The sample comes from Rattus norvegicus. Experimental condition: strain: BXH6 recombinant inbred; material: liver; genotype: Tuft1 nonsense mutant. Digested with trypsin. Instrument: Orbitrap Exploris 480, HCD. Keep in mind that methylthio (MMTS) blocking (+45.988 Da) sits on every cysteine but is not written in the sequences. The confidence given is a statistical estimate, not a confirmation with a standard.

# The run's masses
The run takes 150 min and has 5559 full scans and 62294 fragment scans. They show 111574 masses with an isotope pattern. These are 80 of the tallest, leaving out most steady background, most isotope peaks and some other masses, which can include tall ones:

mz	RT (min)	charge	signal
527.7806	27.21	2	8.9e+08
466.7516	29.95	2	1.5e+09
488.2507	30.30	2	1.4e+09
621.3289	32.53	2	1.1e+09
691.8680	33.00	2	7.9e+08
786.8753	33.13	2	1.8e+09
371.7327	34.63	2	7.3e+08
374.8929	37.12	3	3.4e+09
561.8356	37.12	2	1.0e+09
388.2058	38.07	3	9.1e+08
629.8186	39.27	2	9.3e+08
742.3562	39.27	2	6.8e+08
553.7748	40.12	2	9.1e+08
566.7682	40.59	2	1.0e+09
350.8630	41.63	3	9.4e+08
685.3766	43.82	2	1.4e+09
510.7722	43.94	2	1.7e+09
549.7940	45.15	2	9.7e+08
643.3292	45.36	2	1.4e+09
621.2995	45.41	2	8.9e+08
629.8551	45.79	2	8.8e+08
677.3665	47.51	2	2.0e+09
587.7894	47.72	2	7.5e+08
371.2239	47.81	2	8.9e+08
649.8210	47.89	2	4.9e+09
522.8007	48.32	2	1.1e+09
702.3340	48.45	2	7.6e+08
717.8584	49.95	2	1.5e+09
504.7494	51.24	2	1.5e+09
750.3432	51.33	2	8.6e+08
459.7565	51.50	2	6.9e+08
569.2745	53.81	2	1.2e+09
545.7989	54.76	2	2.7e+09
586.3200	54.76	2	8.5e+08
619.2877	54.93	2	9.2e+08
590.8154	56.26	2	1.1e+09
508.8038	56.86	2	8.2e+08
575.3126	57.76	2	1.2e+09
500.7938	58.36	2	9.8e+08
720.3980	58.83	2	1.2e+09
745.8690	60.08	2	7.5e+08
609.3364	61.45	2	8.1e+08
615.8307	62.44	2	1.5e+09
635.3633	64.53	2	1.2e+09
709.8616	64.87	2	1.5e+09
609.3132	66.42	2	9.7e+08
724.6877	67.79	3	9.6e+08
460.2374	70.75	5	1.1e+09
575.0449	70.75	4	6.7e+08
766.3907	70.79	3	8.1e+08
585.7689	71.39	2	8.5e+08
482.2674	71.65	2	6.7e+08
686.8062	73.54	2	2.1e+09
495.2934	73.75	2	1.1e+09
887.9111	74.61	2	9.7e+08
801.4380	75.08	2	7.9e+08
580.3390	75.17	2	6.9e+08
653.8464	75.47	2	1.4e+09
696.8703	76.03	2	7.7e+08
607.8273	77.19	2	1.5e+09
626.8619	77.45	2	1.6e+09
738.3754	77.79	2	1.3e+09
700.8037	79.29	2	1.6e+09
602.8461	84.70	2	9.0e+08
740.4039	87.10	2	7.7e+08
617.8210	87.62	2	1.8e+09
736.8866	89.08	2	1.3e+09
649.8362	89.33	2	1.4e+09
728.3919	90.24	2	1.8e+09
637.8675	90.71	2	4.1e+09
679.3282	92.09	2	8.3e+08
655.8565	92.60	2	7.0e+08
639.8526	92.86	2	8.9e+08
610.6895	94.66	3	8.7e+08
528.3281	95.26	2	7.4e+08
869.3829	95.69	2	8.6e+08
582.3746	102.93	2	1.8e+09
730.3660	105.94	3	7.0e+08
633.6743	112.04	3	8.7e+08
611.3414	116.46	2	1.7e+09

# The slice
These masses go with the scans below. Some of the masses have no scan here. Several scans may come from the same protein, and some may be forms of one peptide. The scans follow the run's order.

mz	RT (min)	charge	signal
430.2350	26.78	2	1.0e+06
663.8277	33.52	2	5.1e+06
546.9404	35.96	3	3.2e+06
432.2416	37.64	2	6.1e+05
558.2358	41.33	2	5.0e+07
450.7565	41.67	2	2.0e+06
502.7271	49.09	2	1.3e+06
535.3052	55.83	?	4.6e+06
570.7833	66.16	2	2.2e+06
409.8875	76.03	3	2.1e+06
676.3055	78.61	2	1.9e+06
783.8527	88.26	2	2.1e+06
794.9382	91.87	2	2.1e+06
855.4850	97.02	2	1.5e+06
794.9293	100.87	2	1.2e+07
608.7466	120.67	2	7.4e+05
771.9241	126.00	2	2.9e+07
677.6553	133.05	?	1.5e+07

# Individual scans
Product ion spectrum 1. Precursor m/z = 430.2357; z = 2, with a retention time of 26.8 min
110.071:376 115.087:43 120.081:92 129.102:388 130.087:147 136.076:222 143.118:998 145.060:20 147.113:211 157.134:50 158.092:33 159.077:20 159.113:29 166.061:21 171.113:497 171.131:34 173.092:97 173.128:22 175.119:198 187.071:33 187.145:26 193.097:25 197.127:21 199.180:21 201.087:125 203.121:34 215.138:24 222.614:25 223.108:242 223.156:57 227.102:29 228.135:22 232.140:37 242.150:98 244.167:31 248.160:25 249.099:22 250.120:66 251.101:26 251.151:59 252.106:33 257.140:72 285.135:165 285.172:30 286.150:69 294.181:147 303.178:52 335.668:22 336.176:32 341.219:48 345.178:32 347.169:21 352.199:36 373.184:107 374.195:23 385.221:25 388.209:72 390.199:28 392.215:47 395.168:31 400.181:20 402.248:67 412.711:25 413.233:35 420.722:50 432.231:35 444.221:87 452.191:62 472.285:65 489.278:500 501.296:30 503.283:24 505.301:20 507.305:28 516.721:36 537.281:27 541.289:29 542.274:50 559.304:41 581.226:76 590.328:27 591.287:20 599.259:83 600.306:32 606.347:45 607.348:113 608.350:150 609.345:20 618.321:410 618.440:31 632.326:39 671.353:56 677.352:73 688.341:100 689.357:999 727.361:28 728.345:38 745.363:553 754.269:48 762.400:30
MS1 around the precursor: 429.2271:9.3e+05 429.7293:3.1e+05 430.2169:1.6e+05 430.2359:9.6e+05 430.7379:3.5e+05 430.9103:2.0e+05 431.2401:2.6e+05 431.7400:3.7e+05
Ranked matches:
1) GLAESVQR - 99%
Explained peaks: a2 143.118 | y1-NH3 158.092 | b2 171.113 | internal AE-CO 173.092 | y1 175.119 | internal AE 201.087 | internal VQ 228.135 | b3 242.150 | y2-NH3 286.150 | y2 303.178 | y6-H2O 2+ 336.176 | y3-NH3 385.221 | y3 402.248 | y4 489.278 | y5-H2O 600.306 | y5 618.321 | y6-H2O 671.353 | y6 689.357

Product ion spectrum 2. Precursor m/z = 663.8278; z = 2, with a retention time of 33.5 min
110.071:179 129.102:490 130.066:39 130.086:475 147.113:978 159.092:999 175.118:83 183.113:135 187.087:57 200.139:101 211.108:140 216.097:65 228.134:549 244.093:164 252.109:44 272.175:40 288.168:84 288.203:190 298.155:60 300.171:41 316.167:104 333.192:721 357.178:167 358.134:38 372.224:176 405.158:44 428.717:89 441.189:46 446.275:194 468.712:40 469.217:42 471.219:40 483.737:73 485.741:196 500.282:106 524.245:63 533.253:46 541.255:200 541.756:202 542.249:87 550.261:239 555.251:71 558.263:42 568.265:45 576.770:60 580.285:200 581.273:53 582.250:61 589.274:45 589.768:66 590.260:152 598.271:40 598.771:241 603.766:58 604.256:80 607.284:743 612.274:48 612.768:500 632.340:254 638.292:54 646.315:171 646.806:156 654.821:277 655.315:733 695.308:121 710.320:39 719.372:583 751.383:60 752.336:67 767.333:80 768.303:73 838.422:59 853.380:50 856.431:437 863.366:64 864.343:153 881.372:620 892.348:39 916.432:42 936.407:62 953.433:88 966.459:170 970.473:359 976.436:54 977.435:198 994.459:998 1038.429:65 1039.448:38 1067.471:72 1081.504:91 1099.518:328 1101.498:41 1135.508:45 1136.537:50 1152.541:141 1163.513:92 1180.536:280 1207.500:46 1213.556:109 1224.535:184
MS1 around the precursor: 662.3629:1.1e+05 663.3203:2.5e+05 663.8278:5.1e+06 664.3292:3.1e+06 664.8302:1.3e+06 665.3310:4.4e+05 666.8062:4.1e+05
Ranked matches:
1) LNENHSGELWK - 99%
Explained peaks: imm. H 110.071 | y1-H2O 129.102 | y1-NH3 130.086 | y1 147.113 | imm. W 159.092 | a2 200.139 | b2-NH3 211.108 | internal NE-CO 216.097 | b2 228.134 | internal NE 244.093 | internal NH 252.109 | internal LW-CO 272.175 | internal LW 300.171 | y2-NH3 316.167 | y2 333.192 | b3 357.178 | internal NEN 358.134 | y7 2+ 428.717 | b8 2+ 441.189 | y3 446.275 | b4 471.219 | y8 2+ 485.741 | y9-H2O 2+ 541.255 | y9-H2O 2+ 13C 541.756 | y9 2+ 550.261 | y10-H2O 2+ 598.271 | y10-NH3 2+ 598.771 | y10 2+ 607.284 | y5 632.340 | precursor-H2O 2+ 654.821 | precursor-NH3 2+ 655.315 | b6 695.308 | y6 719.372 | b7 752.336 | y7-H2O 838.422 | a8 853.380 | y7 856.431 | b8-H2O 863.366 | b8-NH3 864.343 | b8 881.372 | a9 966.459 | y8 970.473 | b9-NH3 977.435 | b9 994.459 | y9-H2O 1081.504 | y9 1099.518 | a10 1152.541 | b10-NH3 1163.513 | b10 1180.536 | y10 1213.556

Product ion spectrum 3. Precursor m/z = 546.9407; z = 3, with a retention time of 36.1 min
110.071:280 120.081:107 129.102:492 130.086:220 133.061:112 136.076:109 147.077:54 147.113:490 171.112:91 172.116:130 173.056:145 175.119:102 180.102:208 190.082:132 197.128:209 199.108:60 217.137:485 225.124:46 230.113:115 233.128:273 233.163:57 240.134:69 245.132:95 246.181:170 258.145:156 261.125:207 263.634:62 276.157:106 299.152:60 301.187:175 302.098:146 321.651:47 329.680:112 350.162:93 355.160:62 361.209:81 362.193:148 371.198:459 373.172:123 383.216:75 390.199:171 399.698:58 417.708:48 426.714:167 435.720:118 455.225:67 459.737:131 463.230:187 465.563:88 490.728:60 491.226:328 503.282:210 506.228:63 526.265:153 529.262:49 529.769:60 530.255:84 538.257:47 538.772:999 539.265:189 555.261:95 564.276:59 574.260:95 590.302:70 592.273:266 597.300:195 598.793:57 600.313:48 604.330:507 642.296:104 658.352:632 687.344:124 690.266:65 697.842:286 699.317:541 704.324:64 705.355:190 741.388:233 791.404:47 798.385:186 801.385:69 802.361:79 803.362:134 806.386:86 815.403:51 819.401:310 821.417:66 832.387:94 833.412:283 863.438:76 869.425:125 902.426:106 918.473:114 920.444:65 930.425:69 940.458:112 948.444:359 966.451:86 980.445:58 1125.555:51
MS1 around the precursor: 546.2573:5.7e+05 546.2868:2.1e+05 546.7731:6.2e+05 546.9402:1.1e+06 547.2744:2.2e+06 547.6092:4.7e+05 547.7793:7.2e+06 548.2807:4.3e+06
Ranked matches:
1) MLPTAGQAAVGSGDAHR - 99%
Explained peaks: imm. H 110.071 | y1 175.119 | a2 217.137 | b2 245.132 | y6 2+ 321.651 | y7 2+ 350.162 | y3 383.216 | y8 2+ 399.698 | y15 3+ 465.563 | y5 555.261 | y13 2+ 598.793 | y6 642.296 | y15 2+ 697.842 | y7 699.317 | y8 798.385 | y9 869.425 | y10 940.458

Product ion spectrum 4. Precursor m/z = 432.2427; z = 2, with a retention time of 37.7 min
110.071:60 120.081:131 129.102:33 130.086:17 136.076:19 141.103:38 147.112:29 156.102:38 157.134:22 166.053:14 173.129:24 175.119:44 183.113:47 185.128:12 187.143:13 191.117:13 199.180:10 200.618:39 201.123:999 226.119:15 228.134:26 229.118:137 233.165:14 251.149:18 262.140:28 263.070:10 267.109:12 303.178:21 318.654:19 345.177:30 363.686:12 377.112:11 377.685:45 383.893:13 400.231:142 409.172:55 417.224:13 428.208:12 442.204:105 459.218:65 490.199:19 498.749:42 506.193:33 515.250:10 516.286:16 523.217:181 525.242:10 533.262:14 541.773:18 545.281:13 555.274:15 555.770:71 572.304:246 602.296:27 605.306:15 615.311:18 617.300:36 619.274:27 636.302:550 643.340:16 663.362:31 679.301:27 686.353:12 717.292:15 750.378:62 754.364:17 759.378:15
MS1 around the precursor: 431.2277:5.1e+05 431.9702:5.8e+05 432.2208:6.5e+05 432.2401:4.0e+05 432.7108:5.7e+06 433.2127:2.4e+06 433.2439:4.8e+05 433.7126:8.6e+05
Ranked matches:
1) ISFVNQR - 99%
Explained peaks: imm. F 120.081 | a2 173.129 | y1 175.119 | b2-H2O 183.113 | b2 201.123 | y2 303.178 | y3 417.224 | y4 516.286 | y5 663.362 | y6 750.378

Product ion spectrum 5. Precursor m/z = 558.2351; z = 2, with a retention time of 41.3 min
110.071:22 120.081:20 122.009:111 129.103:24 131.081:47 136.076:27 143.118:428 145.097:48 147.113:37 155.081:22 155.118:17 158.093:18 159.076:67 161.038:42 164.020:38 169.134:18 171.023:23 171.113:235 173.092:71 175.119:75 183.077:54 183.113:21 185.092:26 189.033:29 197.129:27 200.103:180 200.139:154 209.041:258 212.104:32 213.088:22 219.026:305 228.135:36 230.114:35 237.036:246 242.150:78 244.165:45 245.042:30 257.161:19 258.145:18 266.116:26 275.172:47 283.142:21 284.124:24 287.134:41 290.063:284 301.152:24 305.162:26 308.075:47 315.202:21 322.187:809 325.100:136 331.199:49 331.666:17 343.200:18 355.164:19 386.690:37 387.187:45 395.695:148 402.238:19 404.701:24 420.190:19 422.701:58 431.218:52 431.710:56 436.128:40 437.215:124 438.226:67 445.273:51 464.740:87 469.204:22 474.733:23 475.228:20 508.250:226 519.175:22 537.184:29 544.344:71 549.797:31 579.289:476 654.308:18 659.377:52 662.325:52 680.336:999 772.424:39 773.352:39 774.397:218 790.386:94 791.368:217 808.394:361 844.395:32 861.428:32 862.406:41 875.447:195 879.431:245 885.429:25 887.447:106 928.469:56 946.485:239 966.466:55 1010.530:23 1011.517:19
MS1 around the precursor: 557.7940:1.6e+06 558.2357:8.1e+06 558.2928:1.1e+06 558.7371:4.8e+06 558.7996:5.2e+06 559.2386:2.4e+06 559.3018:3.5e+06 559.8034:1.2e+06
Ranked matches:
1) CSAQTAADFR - 99%
Explained peaks: imm. F 120.081 | a1 122.009 | internal SA-CO 131.081 | internal TA-CO 145.097 | internal TA-H2O 155.081 | y1-NH3 158.093 | internal SA 159.076 | internal TA 173.092 | y1 175.119 | internal AQ 200.103 | a2 209.041 | internal QT-H2O 212.104 | b2-H2O 219.026 | internal QT 230.114 | b2 237.036 | internal AQT-H2O 283.142 | internal SAQ 287.134 | b3-H2O 290.063 | internal AQT 301.152 | y2-NH3 305.162 | b3 308.075 | y2 322.187 | y6-H2O 2+ 331.666 | y7-H2O 2+ 395.695 | y7 2+ 404.701 | y3-NH3 420.190 | y8-H2O 2+ 431.218 | y8-NH3 2+ 431.710 | b4 436.128 | y3 437.215 | y9-H2O 2+ 474.733 | y4 508.250 | b5 537.184 | y5 579.289 | y6-H2O 662.325 | y6 680.336 | y7-H2O 790.386 | y7-NH3 791.368 | y7 808.394 | y8-H2O 861.428 | y8-NH3 862.406 | y8 879.431 | y9 966.466

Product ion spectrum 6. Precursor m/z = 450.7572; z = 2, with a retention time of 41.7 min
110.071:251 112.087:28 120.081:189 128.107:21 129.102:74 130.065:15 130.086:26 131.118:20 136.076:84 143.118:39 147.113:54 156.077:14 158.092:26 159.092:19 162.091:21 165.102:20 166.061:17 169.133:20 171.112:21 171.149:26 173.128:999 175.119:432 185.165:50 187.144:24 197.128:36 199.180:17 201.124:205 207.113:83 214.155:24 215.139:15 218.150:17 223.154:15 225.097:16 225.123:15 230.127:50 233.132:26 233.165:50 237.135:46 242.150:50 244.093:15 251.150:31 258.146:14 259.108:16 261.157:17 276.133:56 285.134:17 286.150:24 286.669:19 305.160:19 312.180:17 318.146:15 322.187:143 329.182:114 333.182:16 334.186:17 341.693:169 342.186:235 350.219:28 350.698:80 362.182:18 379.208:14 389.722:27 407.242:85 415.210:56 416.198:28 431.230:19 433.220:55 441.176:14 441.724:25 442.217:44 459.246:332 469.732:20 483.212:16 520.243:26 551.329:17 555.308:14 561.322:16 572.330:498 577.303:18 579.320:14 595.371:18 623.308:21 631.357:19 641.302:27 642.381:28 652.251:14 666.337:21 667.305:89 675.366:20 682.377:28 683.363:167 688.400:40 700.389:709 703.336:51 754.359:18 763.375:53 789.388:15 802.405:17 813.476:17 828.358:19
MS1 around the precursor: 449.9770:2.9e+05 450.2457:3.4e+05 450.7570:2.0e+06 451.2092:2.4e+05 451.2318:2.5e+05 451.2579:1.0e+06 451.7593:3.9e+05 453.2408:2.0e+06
Ranked matches:
1) SLQLHFR - 99%
Explained peaks: imm. H 110.071 | imm. R-NH3 112.087 | imm. F 120.081 | y1-NH3 158.092 | a2 173.128 | y1 175.119 | b2 201.124 | internal LQ-CO 214.155 | internal LH-CO 223.154 | internal LQ 242.150 | internal LH 251.150 | internal HF 285.134 | y4 2+ 286.669 | y2-NH3 305.160 | y2 322.187 | b3 329.182 | y5-NH3 2+ 342.186 | y5 2+ 350.698 | internal QLH 379.208 | y6 2+ 407.242 | y3-NH3 442.217 | y3 459.246 | a5 551.329 | y4-NH3 555.308 | y4 572.330 | b5 579.320 | y5-NH3 683.363 | y5 700.389 | y6 813.476

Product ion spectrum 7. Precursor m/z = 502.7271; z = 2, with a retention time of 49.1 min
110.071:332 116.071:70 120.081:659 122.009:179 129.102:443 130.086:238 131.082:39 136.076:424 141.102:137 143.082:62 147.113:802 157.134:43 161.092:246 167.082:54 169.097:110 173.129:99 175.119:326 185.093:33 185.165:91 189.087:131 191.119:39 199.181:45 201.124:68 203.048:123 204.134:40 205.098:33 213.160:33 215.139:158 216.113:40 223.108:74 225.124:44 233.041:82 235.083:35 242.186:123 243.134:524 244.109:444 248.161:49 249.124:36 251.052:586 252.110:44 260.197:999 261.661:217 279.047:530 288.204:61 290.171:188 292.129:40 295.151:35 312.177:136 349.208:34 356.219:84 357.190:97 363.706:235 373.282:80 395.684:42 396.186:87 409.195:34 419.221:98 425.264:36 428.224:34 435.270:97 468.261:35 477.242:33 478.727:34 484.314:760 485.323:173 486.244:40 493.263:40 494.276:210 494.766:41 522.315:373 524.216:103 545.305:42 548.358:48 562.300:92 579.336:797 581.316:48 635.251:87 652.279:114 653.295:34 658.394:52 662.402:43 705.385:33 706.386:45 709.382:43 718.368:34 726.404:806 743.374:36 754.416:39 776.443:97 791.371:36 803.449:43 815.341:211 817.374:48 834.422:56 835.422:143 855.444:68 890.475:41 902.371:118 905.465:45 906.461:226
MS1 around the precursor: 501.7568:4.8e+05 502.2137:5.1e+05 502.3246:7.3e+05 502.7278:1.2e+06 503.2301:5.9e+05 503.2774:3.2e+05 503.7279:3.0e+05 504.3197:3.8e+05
Ranked matches:
1) CEFGPLHR - 99%
Explained peaks: imm. H 110.071 | imm. F 120.081 | a1 122.009 | y1 175.119 | a2 251.052 | y4 2+ 261.661 | b2 279.047 | y5 2+ 290.171 | y2-NH3 295.151 | y2 312.177 | y6 2+ 363.706 | y7-H2O 2+ 419.221 | y3 425.264 | y7 2+ 428.224 | y4 522.315 | y5 579.336 | y6-NH3 709.382 | y6 726.404 | y7 855.444

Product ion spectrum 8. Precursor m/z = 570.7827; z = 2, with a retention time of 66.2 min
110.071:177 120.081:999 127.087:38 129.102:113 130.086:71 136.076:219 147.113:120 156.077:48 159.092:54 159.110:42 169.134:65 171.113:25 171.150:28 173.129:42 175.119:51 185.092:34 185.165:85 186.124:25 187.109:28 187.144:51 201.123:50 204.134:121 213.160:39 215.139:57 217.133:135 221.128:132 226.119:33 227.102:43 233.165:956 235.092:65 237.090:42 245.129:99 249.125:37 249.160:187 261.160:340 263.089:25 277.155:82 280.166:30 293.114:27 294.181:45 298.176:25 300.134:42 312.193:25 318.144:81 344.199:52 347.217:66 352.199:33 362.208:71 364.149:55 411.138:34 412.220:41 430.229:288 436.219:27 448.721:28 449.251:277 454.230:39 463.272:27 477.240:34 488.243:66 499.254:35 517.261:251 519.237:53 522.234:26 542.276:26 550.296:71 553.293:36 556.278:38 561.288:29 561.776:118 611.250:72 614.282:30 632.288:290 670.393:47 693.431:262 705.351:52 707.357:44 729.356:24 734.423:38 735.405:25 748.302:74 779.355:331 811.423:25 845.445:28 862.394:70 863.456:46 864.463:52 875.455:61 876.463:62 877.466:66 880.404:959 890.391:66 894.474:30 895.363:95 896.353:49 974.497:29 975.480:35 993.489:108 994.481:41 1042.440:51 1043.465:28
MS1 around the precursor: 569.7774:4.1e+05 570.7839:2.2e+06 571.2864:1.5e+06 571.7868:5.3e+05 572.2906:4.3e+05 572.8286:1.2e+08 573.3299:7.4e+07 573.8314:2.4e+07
Ranked matches:
1) FLTFDSPEGK - 99%
Explained peaks: imm. F 120.081 | y1-H2O 129.102 | y1-NH3 130.086 | y1 147.113 | internal SP 185.092 | y2-H2O 186.124 | y2-NH3 187.109 | internal LT-CO 187.144 | y2 204.134 | internal LT 215.139 | internal TF-CO 221.128 | internal PE 227.102 | a2 233.165 | internal TF 249.125 | b2 261.160 | b3-H2O 344.199 | b3 362.208 | internal TFD 364.149 | y4-H2O 412.220 | y4 430.229 | y9-H2O 2+ 488.243 | y5-H2O 499.254 | y5 517.261 | precursor-H2O 2+ 561.776 | y6-H2O 614.282 | y6 632.288 | y7 779.355 | y8-H2O 862.394 | y8 880.404 | y9-H2O 975.480 | y9 993.489

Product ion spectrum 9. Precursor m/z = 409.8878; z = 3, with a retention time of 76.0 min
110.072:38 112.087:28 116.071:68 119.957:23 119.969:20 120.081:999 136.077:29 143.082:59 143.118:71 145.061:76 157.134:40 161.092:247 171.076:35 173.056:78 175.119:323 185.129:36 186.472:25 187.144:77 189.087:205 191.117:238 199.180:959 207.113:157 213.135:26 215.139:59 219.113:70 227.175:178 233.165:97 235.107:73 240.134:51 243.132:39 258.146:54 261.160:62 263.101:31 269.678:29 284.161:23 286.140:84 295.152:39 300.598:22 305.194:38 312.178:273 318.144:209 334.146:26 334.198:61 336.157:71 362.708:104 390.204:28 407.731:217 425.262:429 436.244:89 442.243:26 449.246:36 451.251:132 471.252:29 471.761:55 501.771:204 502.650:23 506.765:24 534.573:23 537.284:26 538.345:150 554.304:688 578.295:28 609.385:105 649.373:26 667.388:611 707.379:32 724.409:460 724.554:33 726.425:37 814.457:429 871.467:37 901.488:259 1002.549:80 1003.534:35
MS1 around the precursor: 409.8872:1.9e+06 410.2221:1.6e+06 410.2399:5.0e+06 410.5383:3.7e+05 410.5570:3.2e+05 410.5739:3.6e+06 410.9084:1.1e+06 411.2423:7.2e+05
Ranked matches:
1) DGLALCALIHR - 90%
Explained peaks: imm. H 110.072 | imm. R-NH3 112.087 | a2 145.061 | b2 173.056 | y1 175.119 | y3 2+ 213.135 | a3 258.146 | y4-NH3 2+ 261.160 | y4 2+ 269.678 | b3 286.140 | y2-NH3 295.152 | y5 2+ 305.194 | y2 312.178 | y3 425.262 | y8 2+ 471.761 | y4 538.345 | y5 609.385 | y7 871.467
Probably mixed in: LITSFLELHR, 3+, precursor 410.24. Ions: b2 227.175 | y4 554.304 | y5 667.388 | y6 814.457 | y7 901.488

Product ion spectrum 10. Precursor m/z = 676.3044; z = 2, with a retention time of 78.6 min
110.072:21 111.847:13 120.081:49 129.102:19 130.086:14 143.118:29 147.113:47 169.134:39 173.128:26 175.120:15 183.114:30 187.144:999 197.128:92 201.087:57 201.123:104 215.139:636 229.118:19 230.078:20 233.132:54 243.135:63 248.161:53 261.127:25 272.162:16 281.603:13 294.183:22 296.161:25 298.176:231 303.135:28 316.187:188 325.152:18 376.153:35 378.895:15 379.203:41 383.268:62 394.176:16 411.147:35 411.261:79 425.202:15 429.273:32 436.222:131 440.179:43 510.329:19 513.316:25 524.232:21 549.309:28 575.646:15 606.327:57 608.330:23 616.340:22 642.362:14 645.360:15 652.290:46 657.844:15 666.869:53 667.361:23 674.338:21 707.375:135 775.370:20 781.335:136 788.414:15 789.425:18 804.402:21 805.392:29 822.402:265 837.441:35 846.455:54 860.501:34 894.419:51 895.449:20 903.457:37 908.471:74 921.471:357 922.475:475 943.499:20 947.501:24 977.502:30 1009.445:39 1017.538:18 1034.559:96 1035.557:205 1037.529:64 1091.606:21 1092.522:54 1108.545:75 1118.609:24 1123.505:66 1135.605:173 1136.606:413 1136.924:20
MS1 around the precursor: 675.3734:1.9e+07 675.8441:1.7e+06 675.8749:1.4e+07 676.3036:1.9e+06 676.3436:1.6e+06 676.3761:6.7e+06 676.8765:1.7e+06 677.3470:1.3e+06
Ranked matches:
1) EVNDIEQICSR - 90%
Explained peaks: y1 175.120 | a2 201.123 | b2 229.118 | b3-H2O 325.152 | y3 411.147 | b4-H2O 440.179 | y4 524.232 | y5 652.290 | y6 781.335 | y7 894.419 | y8 1009.445
Probably mixed in: TLTIVDTGIGMTK, 2+, precursor 675.37. Ions: y1 147.113 | b2 215.139 | y2 248.161 | b3 316.187 | y3 379.203 | b4 429.273 | y4 436.222 | y5 549.309 | y6 606.327 | y7 707.375 | y8 822.402 | y9 921.471 | y10 1034.559 | y11 1135.605

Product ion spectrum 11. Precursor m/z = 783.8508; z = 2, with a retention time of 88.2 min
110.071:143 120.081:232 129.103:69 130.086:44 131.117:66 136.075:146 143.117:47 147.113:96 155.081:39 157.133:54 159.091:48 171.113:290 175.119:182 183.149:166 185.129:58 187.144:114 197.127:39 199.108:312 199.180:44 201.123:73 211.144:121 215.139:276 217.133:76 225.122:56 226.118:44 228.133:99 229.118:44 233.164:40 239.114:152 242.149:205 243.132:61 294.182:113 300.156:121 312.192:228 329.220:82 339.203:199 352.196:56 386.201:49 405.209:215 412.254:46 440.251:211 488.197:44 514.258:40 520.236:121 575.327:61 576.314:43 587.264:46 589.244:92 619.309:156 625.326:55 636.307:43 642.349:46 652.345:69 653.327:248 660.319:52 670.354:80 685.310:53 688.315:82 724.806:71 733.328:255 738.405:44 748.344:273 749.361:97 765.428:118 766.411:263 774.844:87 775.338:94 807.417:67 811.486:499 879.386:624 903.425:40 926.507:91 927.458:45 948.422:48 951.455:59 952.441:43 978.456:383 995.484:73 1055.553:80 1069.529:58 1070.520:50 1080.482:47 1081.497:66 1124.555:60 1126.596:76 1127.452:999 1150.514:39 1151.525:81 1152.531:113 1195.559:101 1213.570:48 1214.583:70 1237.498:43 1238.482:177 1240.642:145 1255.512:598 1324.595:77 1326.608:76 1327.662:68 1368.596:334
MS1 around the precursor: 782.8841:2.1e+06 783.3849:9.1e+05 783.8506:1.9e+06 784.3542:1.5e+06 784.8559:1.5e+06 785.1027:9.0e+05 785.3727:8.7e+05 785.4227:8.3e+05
Ranked matches:
1) TPLQCVMEVDTER - 99%
Explained peaks: a2 171.113 | y1 175.119 | internal PL-CO 183.149 | b2 199.108 | internal EV-CO 201.123 | internal PL 211.144 | internal EV 229.118 | internal LQ 242.149 | b3-H2O 294.182 | b3 312.192 | internal PLQ 339.203 | y3 405.209 | a4 412.254 | b4 440.251 | internal PLQC 488.197 | y4 520.236 | internal PLQCV 587.264 | b5 589.244 | y5 619.309 | a6 660.319 | b6 688.315 | y12 2+ 733.328 | y6 748.344 | precursor-H2O 2+ 774.844 | precursor-NH3 2+ 775.338 | y7 879.386 | y8 978.456 | y9 1127.452 | y10-H2O 1237.498 | y10-NH3 1238.482 | y10 1255.512 | y11 1368.596
Probably mixed in: TLINAEDPPMIVVR, 2+, precursor 784.43. Ions: b2 215.139 | b6 642.349 | y7 811.486 | y8 926.507 | y9 1055.553 | y10 1126.596 | y11 1240.642

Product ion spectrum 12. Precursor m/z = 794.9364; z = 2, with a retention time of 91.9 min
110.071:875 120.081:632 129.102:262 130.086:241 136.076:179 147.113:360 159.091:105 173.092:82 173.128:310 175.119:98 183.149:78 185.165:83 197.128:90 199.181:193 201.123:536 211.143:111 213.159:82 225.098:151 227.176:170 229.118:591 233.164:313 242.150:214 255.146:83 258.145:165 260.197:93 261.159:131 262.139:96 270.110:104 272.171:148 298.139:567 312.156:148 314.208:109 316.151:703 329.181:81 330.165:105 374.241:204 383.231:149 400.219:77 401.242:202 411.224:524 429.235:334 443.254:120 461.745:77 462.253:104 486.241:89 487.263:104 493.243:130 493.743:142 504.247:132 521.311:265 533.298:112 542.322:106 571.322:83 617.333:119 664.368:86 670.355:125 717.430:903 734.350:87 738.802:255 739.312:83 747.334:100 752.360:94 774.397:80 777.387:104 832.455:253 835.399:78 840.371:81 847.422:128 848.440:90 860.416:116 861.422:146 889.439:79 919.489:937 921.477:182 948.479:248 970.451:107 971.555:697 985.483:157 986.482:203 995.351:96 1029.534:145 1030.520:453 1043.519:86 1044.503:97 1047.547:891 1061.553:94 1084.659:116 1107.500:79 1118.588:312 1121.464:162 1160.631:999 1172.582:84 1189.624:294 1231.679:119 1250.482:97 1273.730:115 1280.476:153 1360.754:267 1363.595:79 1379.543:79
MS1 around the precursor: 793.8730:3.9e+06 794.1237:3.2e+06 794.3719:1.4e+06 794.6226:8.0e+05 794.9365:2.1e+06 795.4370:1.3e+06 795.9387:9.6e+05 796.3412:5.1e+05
Ranked matches:
1) VESIIQSDPVFNLK - 99%
Explained peaks: imm. F 120.081 | y1-H2O 129.102 | y1-NH3 130.086 | y1 147.113 | internal PV 197.128 | internal II-CO 199.181 | a2 201.123 | internal II 227.176 | b2 229.118 | internal IQ 242.150 | y2 260.197 | b3-H2O 298.139 | internal DPV 312.156 | internal SII 314.208 | b3 316.151 | internal IQS 329.181 | internal ESI 330.165 | y3 374.241 | a4 401.242 | b4-H2O 411.224 | b4 429.235 | internal ESII 443.254 | y4 521.311 | b5 542.322 | internal PVFNL 571.322 | y6 717.430 | y7 832.455 | y8 919.489 | y9-H2O 1029.534 | y9-NH3 1030.520 | y9 1047.547 | y10 1160.631 | y12 1360.754

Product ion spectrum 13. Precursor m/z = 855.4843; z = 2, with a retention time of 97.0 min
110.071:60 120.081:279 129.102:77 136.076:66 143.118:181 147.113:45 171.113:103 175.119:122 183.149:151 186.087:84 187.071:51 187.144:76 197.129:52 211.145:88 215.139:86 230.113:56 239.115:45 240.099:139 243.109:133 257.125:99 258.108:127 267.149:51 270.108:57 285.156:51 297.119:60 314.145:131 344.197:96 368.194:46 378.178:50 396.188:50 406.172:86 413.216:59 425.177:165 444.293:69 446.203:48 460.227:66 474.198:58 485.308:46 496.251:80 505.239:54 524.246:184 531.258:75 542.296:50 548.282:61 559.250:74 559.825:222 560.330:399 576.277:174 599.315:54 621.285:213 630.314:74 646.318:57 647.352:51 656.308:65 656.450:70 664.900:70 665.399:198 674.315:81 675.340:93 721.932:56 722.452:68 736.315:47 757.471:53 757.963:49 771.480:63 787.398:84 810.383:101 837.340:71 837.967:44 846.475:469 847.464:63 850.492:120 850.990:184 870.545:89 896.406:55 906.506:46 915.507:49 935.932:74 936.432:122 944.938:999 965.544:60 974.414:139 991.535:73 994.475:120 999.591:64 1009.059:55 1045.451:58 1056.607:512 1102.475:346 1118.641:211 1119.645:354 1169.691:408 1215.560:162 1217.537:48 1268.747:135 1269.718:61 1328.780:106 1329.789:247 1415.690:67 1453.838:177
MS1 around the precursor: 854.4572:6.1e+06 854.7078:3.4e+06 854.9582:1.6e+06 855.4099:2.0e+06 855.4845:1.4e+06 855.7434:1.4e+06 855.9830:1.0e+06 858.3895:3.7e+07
Ranked matches:
1) QQGQVLGEVDLVGIVR - 99%
Explained peaks: y1 175.119 | b2-H2O 239.115 | b2-NH3 240.099 | b2 257.125 | internal GQV 285.156 | b3-NH3 297.119 | b3 314.145 | internal QGQV 413.216 | b4-NH3 425.177 | y4 444.293 | b5-NH3 524.246 | y6 656.450 | y7 771.480 | precursor-H2O 2+ 846.475 | y8 870.545 | y9 999.591 | y10 1056.607 | y11 1169.691 | y12 1268.747 | y14 1453.838

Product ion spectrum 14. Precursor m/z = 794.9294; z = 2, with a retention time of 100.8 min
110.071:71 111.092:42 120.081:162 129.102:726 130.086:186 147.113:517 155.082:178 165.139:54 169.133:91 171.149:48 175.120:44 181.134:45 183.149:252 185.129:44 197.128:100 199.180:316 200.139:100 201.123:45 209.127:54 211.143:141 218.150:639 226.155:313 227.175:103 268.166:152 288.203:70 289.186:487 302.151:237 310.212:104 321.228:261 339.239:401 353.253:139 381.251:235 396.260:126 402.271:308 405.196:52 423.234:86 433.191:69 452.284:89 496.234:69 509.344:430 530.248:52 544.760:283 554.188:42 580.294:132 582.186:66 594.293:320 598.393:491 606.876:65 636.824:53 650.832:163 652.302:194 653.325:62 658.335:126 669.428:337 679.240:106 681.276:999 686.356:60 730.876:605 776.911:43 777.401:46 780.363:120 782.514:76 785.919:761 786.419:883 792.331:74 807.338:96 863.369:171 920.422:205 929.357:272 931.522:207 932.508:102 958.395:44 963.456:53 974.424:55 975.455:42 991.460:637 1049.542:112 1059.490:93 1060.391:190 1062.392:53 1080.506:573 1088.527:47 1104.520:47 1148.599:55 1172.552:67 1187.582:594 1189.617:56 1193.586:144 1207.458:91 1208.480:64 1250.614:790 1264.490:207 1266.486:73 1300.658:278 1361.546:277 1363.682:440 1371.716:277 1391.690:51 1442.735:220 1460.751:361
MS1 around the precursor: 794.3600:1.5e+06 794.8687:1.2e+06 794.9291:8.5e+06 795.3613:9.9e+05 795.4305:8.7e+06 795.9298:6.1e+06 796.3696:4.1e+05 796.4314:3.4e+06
Ranked matches:
1) KPIGLCCIAPVLAAK - 99%
Explained peaks: y1-H2O 129.102 | y1-NH3 130.086 | y1 147.113 | internal PV-CO 169.133 | internal PI-CO 183.149 | internal IA 185.129 | internal PV 197.128 | y2-H2O 200.139 | y2-NH3 201.123 | b2-NH3 209.127 | internal PI 211.143 | y2 218.150 | b2 226.155 | internal PIG 268.166 | y3 289.186 | internal PVL 310.212 | b3-H2O 321.228 | b3 339.239 | b4 396.260 | y4 402.271 | internal IGLC 433.191 | internal PVLAA 452.284 | b9 2+ 496.234 | b5 509.344 | internal PIGLC 530.248 | b10 2+ 544.760 | b11 2+ 594.293 | y6 598.393 | b12 2+ 650.832 | b6 658.335 | y7 669.428 | internal PIGLCC 679.240 | b13 2+ 686.356 | y14 2+ 730.876 | y8 782.514 | precursor-H2O 2+ 785.919 | precursor-NH3 2+ 786.419 | b7 807.338 | b8 920.422 | b9-NH3 974.424 | b9 991.460 | y10 1080.506 | b11 1187.582 | y11 1193.586 | y12 1250.614 | b12 1300.658 | y13 1363.682 | b14 1442.735 | y14 1460.751
Probably mixed in: IIPGFMCQGGDFTR, 2+, precursor 794.36. Ions: y1 175.120 | b2 227.175 | b4 381.251 | y3 423.234 | y6 652.302 | y7 780.363 | y8 929.357 | y11 1264.490 | y12 1361.546

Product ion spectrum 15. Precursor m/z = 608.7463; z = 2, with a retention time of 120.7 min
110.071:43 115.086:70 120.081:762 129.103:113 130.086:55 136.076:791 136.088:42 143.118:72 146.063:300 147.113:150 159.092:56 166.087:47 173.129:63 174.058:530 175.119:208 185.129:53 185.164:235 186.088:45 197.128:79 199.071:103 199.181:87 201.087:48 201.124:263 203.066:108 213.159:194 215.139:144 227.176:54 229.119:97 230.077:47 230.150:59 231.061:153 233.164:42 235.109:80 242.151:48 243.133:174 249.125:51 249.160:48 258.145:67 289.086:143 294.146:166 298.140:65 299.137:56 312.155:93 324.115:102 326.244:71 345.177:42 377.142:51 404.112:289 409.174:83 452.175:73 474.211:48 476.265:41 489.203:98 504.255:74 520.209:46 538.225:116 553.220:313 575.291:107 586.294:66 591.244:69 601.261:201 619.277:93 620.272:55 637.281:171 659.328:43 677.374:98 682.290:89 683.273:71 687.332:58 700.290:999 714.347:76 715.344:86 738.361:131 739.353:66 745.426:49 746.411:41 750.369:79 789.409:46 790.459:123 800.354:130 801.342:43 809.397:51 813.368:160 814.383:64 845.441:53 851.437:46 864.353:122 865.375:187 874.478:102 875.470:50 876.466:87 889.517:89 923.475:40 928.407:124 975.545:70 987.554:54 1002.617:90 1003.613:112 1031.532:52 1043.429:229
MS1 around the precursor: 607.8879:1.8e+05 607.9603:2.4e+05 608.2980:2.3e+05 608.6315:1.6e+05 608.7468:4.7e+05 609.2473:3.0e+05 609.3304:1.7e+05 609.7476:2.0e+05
Ranked matches:
1) (+42.01)-MDDIFTQCR - 99%
Explained peaks: imm. F 120.081 | a1 146.063 | b1 174.058 | y1 175.119 | b2 289.086 | y2 324.115 | b3 404.112 | y3 452.175 | y4 553.220 | y5 700.290 | y6 813.368 | y7 928.407 | y8 1043.429

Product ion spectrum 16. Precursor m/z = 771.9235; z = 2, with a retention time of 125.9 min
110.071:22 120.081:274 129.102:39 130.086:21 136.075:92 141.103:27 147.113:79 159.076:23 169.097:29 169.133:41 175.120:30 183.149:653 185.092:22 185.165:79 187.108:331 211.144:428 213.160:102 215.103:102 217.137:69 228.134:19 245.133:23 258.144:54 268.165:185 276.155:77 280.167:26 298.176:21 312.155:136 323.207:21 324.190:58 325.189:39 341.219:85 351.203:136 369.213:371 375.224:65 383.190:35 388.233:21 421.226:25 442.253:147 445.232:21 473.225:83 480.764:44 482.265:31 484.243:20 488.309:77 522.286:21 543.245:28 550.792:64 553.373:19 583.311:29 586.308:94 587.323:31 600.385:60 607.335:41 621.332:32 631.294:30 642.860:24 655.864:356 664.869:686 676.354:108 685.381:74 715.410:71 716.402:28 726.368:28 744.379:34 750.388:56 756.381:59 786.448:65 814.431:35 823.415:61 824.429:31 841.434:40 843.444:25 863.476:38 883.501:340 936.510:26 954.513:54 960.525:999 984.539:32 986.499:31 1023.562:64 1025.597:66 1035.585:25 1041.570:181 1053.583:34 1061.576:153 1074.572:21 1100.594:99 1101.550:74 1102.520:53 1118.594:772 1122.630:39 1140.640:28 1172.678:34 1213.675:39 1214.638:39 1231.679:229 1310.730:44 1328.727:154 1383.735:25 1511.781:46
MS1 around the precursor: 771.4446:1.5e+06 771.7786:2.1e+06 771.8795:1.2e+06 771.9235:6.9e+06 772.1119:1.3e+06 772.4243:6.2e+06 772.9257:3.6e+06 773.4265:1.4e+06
Ranked matches:
1) DVPLGTPLCIIVEK - 99%
Explained peaks: y1-H2O 129.102 | y1-NH3 130.086 | y1 147.113 | internal GT 159.076 | internal PL-CO 183.149 | internal IV-CO 185.165 | a2 187.108 | internal PL 211.144 | internal IV 213.160 | b2 215.103 | y2-H2O 258.144 | internal PLG 268.165 | y2 276.155 | b3 312.155 | internal PLGT 369.213 | y3 375.224 | internal PLCI 473.225 | y8 2+ 480.764 | b5 482.265 | y4 488.309 | y9-H2O 2+ 522.286 | y10-H2O 2+ 550.792 | b6 583.311 | internal PLCII 586.308 | y11-H2O 2+ 607.335 | y12-H2O 2+ 655.864 | y12 2+ 664.869 | internal PLCIIV 685.381 | y6 750.388 | y7 863.476 | y8 960.525 | y9 1061.576 | y10-H2O 1100.594 | y10 1118.594 | y11-H2O 1213.675 | y11 1231.679 | y12-H2O 1310.730 | y12 1328.727

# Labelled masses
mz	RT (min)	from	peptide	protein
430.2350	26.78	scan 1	GLAESVQR	Tars2
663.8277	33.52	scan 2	LNENHSGELWK	Ilk
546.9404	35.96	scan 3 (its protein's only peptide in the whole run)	MLPTAGQAAVGSGDAHR	Pkp2 (rests on one peptide)
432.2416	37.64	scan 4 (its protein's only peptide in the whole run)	ISFVNQR	Mtm1 (rests on one peptide)
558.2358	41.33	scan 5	CSAQTAADFR	Acox2
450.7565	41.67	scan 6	SLQLHFR	Itga5
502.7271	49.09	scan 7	CEFGPLHR	Itga5
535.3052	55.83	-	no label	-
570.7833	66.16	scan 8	FLTFDSPEGK	Tars2
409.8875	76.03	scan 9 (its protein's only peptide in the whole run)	DGLALCALIHR	Actn3 (rests on one peptide)
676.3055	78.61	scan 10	EVNDIEQICSR	Xpnpep3
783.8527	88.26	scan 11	TPLQCVMEVDTER	Abcf2
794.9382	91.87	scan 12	VESIIQSDPVFNLK	Acox2
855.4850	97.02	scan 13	QQGQVLGEVDLVGIVR	Surf4
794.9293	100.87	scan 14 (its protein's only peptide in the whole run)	KPIGLCCIAPVLAAK	ES1 protein homolog, mitochondrial (P56571) (rests on one peptide)
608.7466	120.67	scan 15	(+42.01)-MDDIFTQCR	Ilk
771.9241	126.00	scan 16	DVPLGTPLCIIVEK	Dlat
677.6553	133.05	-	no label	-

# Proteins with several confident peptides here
- Scans 1 and 8: 2 peptides of Threonine--tRNA ligase, mitochondrial (Tars2, Q68FW7). These scans cover residues 124-133 and 700-707 of its 723 residues.
- Scans 2 and 15: 2 peptides of Scaffold protein ILK (Ilk, Q99J82). These scans cover residues 1-9 and 199-209 of its 452 residues.
- Scans 5 and 12: 2 peptides of Peroxisomal acyl-coenzyme A oxidase 2 (Acox2, P97562). These scans cover residues 53-66 and 485-494 of its 681 residues.
- Scans 6 and 7: 2 peptides of Integrin subunit alpha 5 (Itga5, A0A0G2K1E2). These scans cover residues 971-978 and 983-989 of its 1099 residues.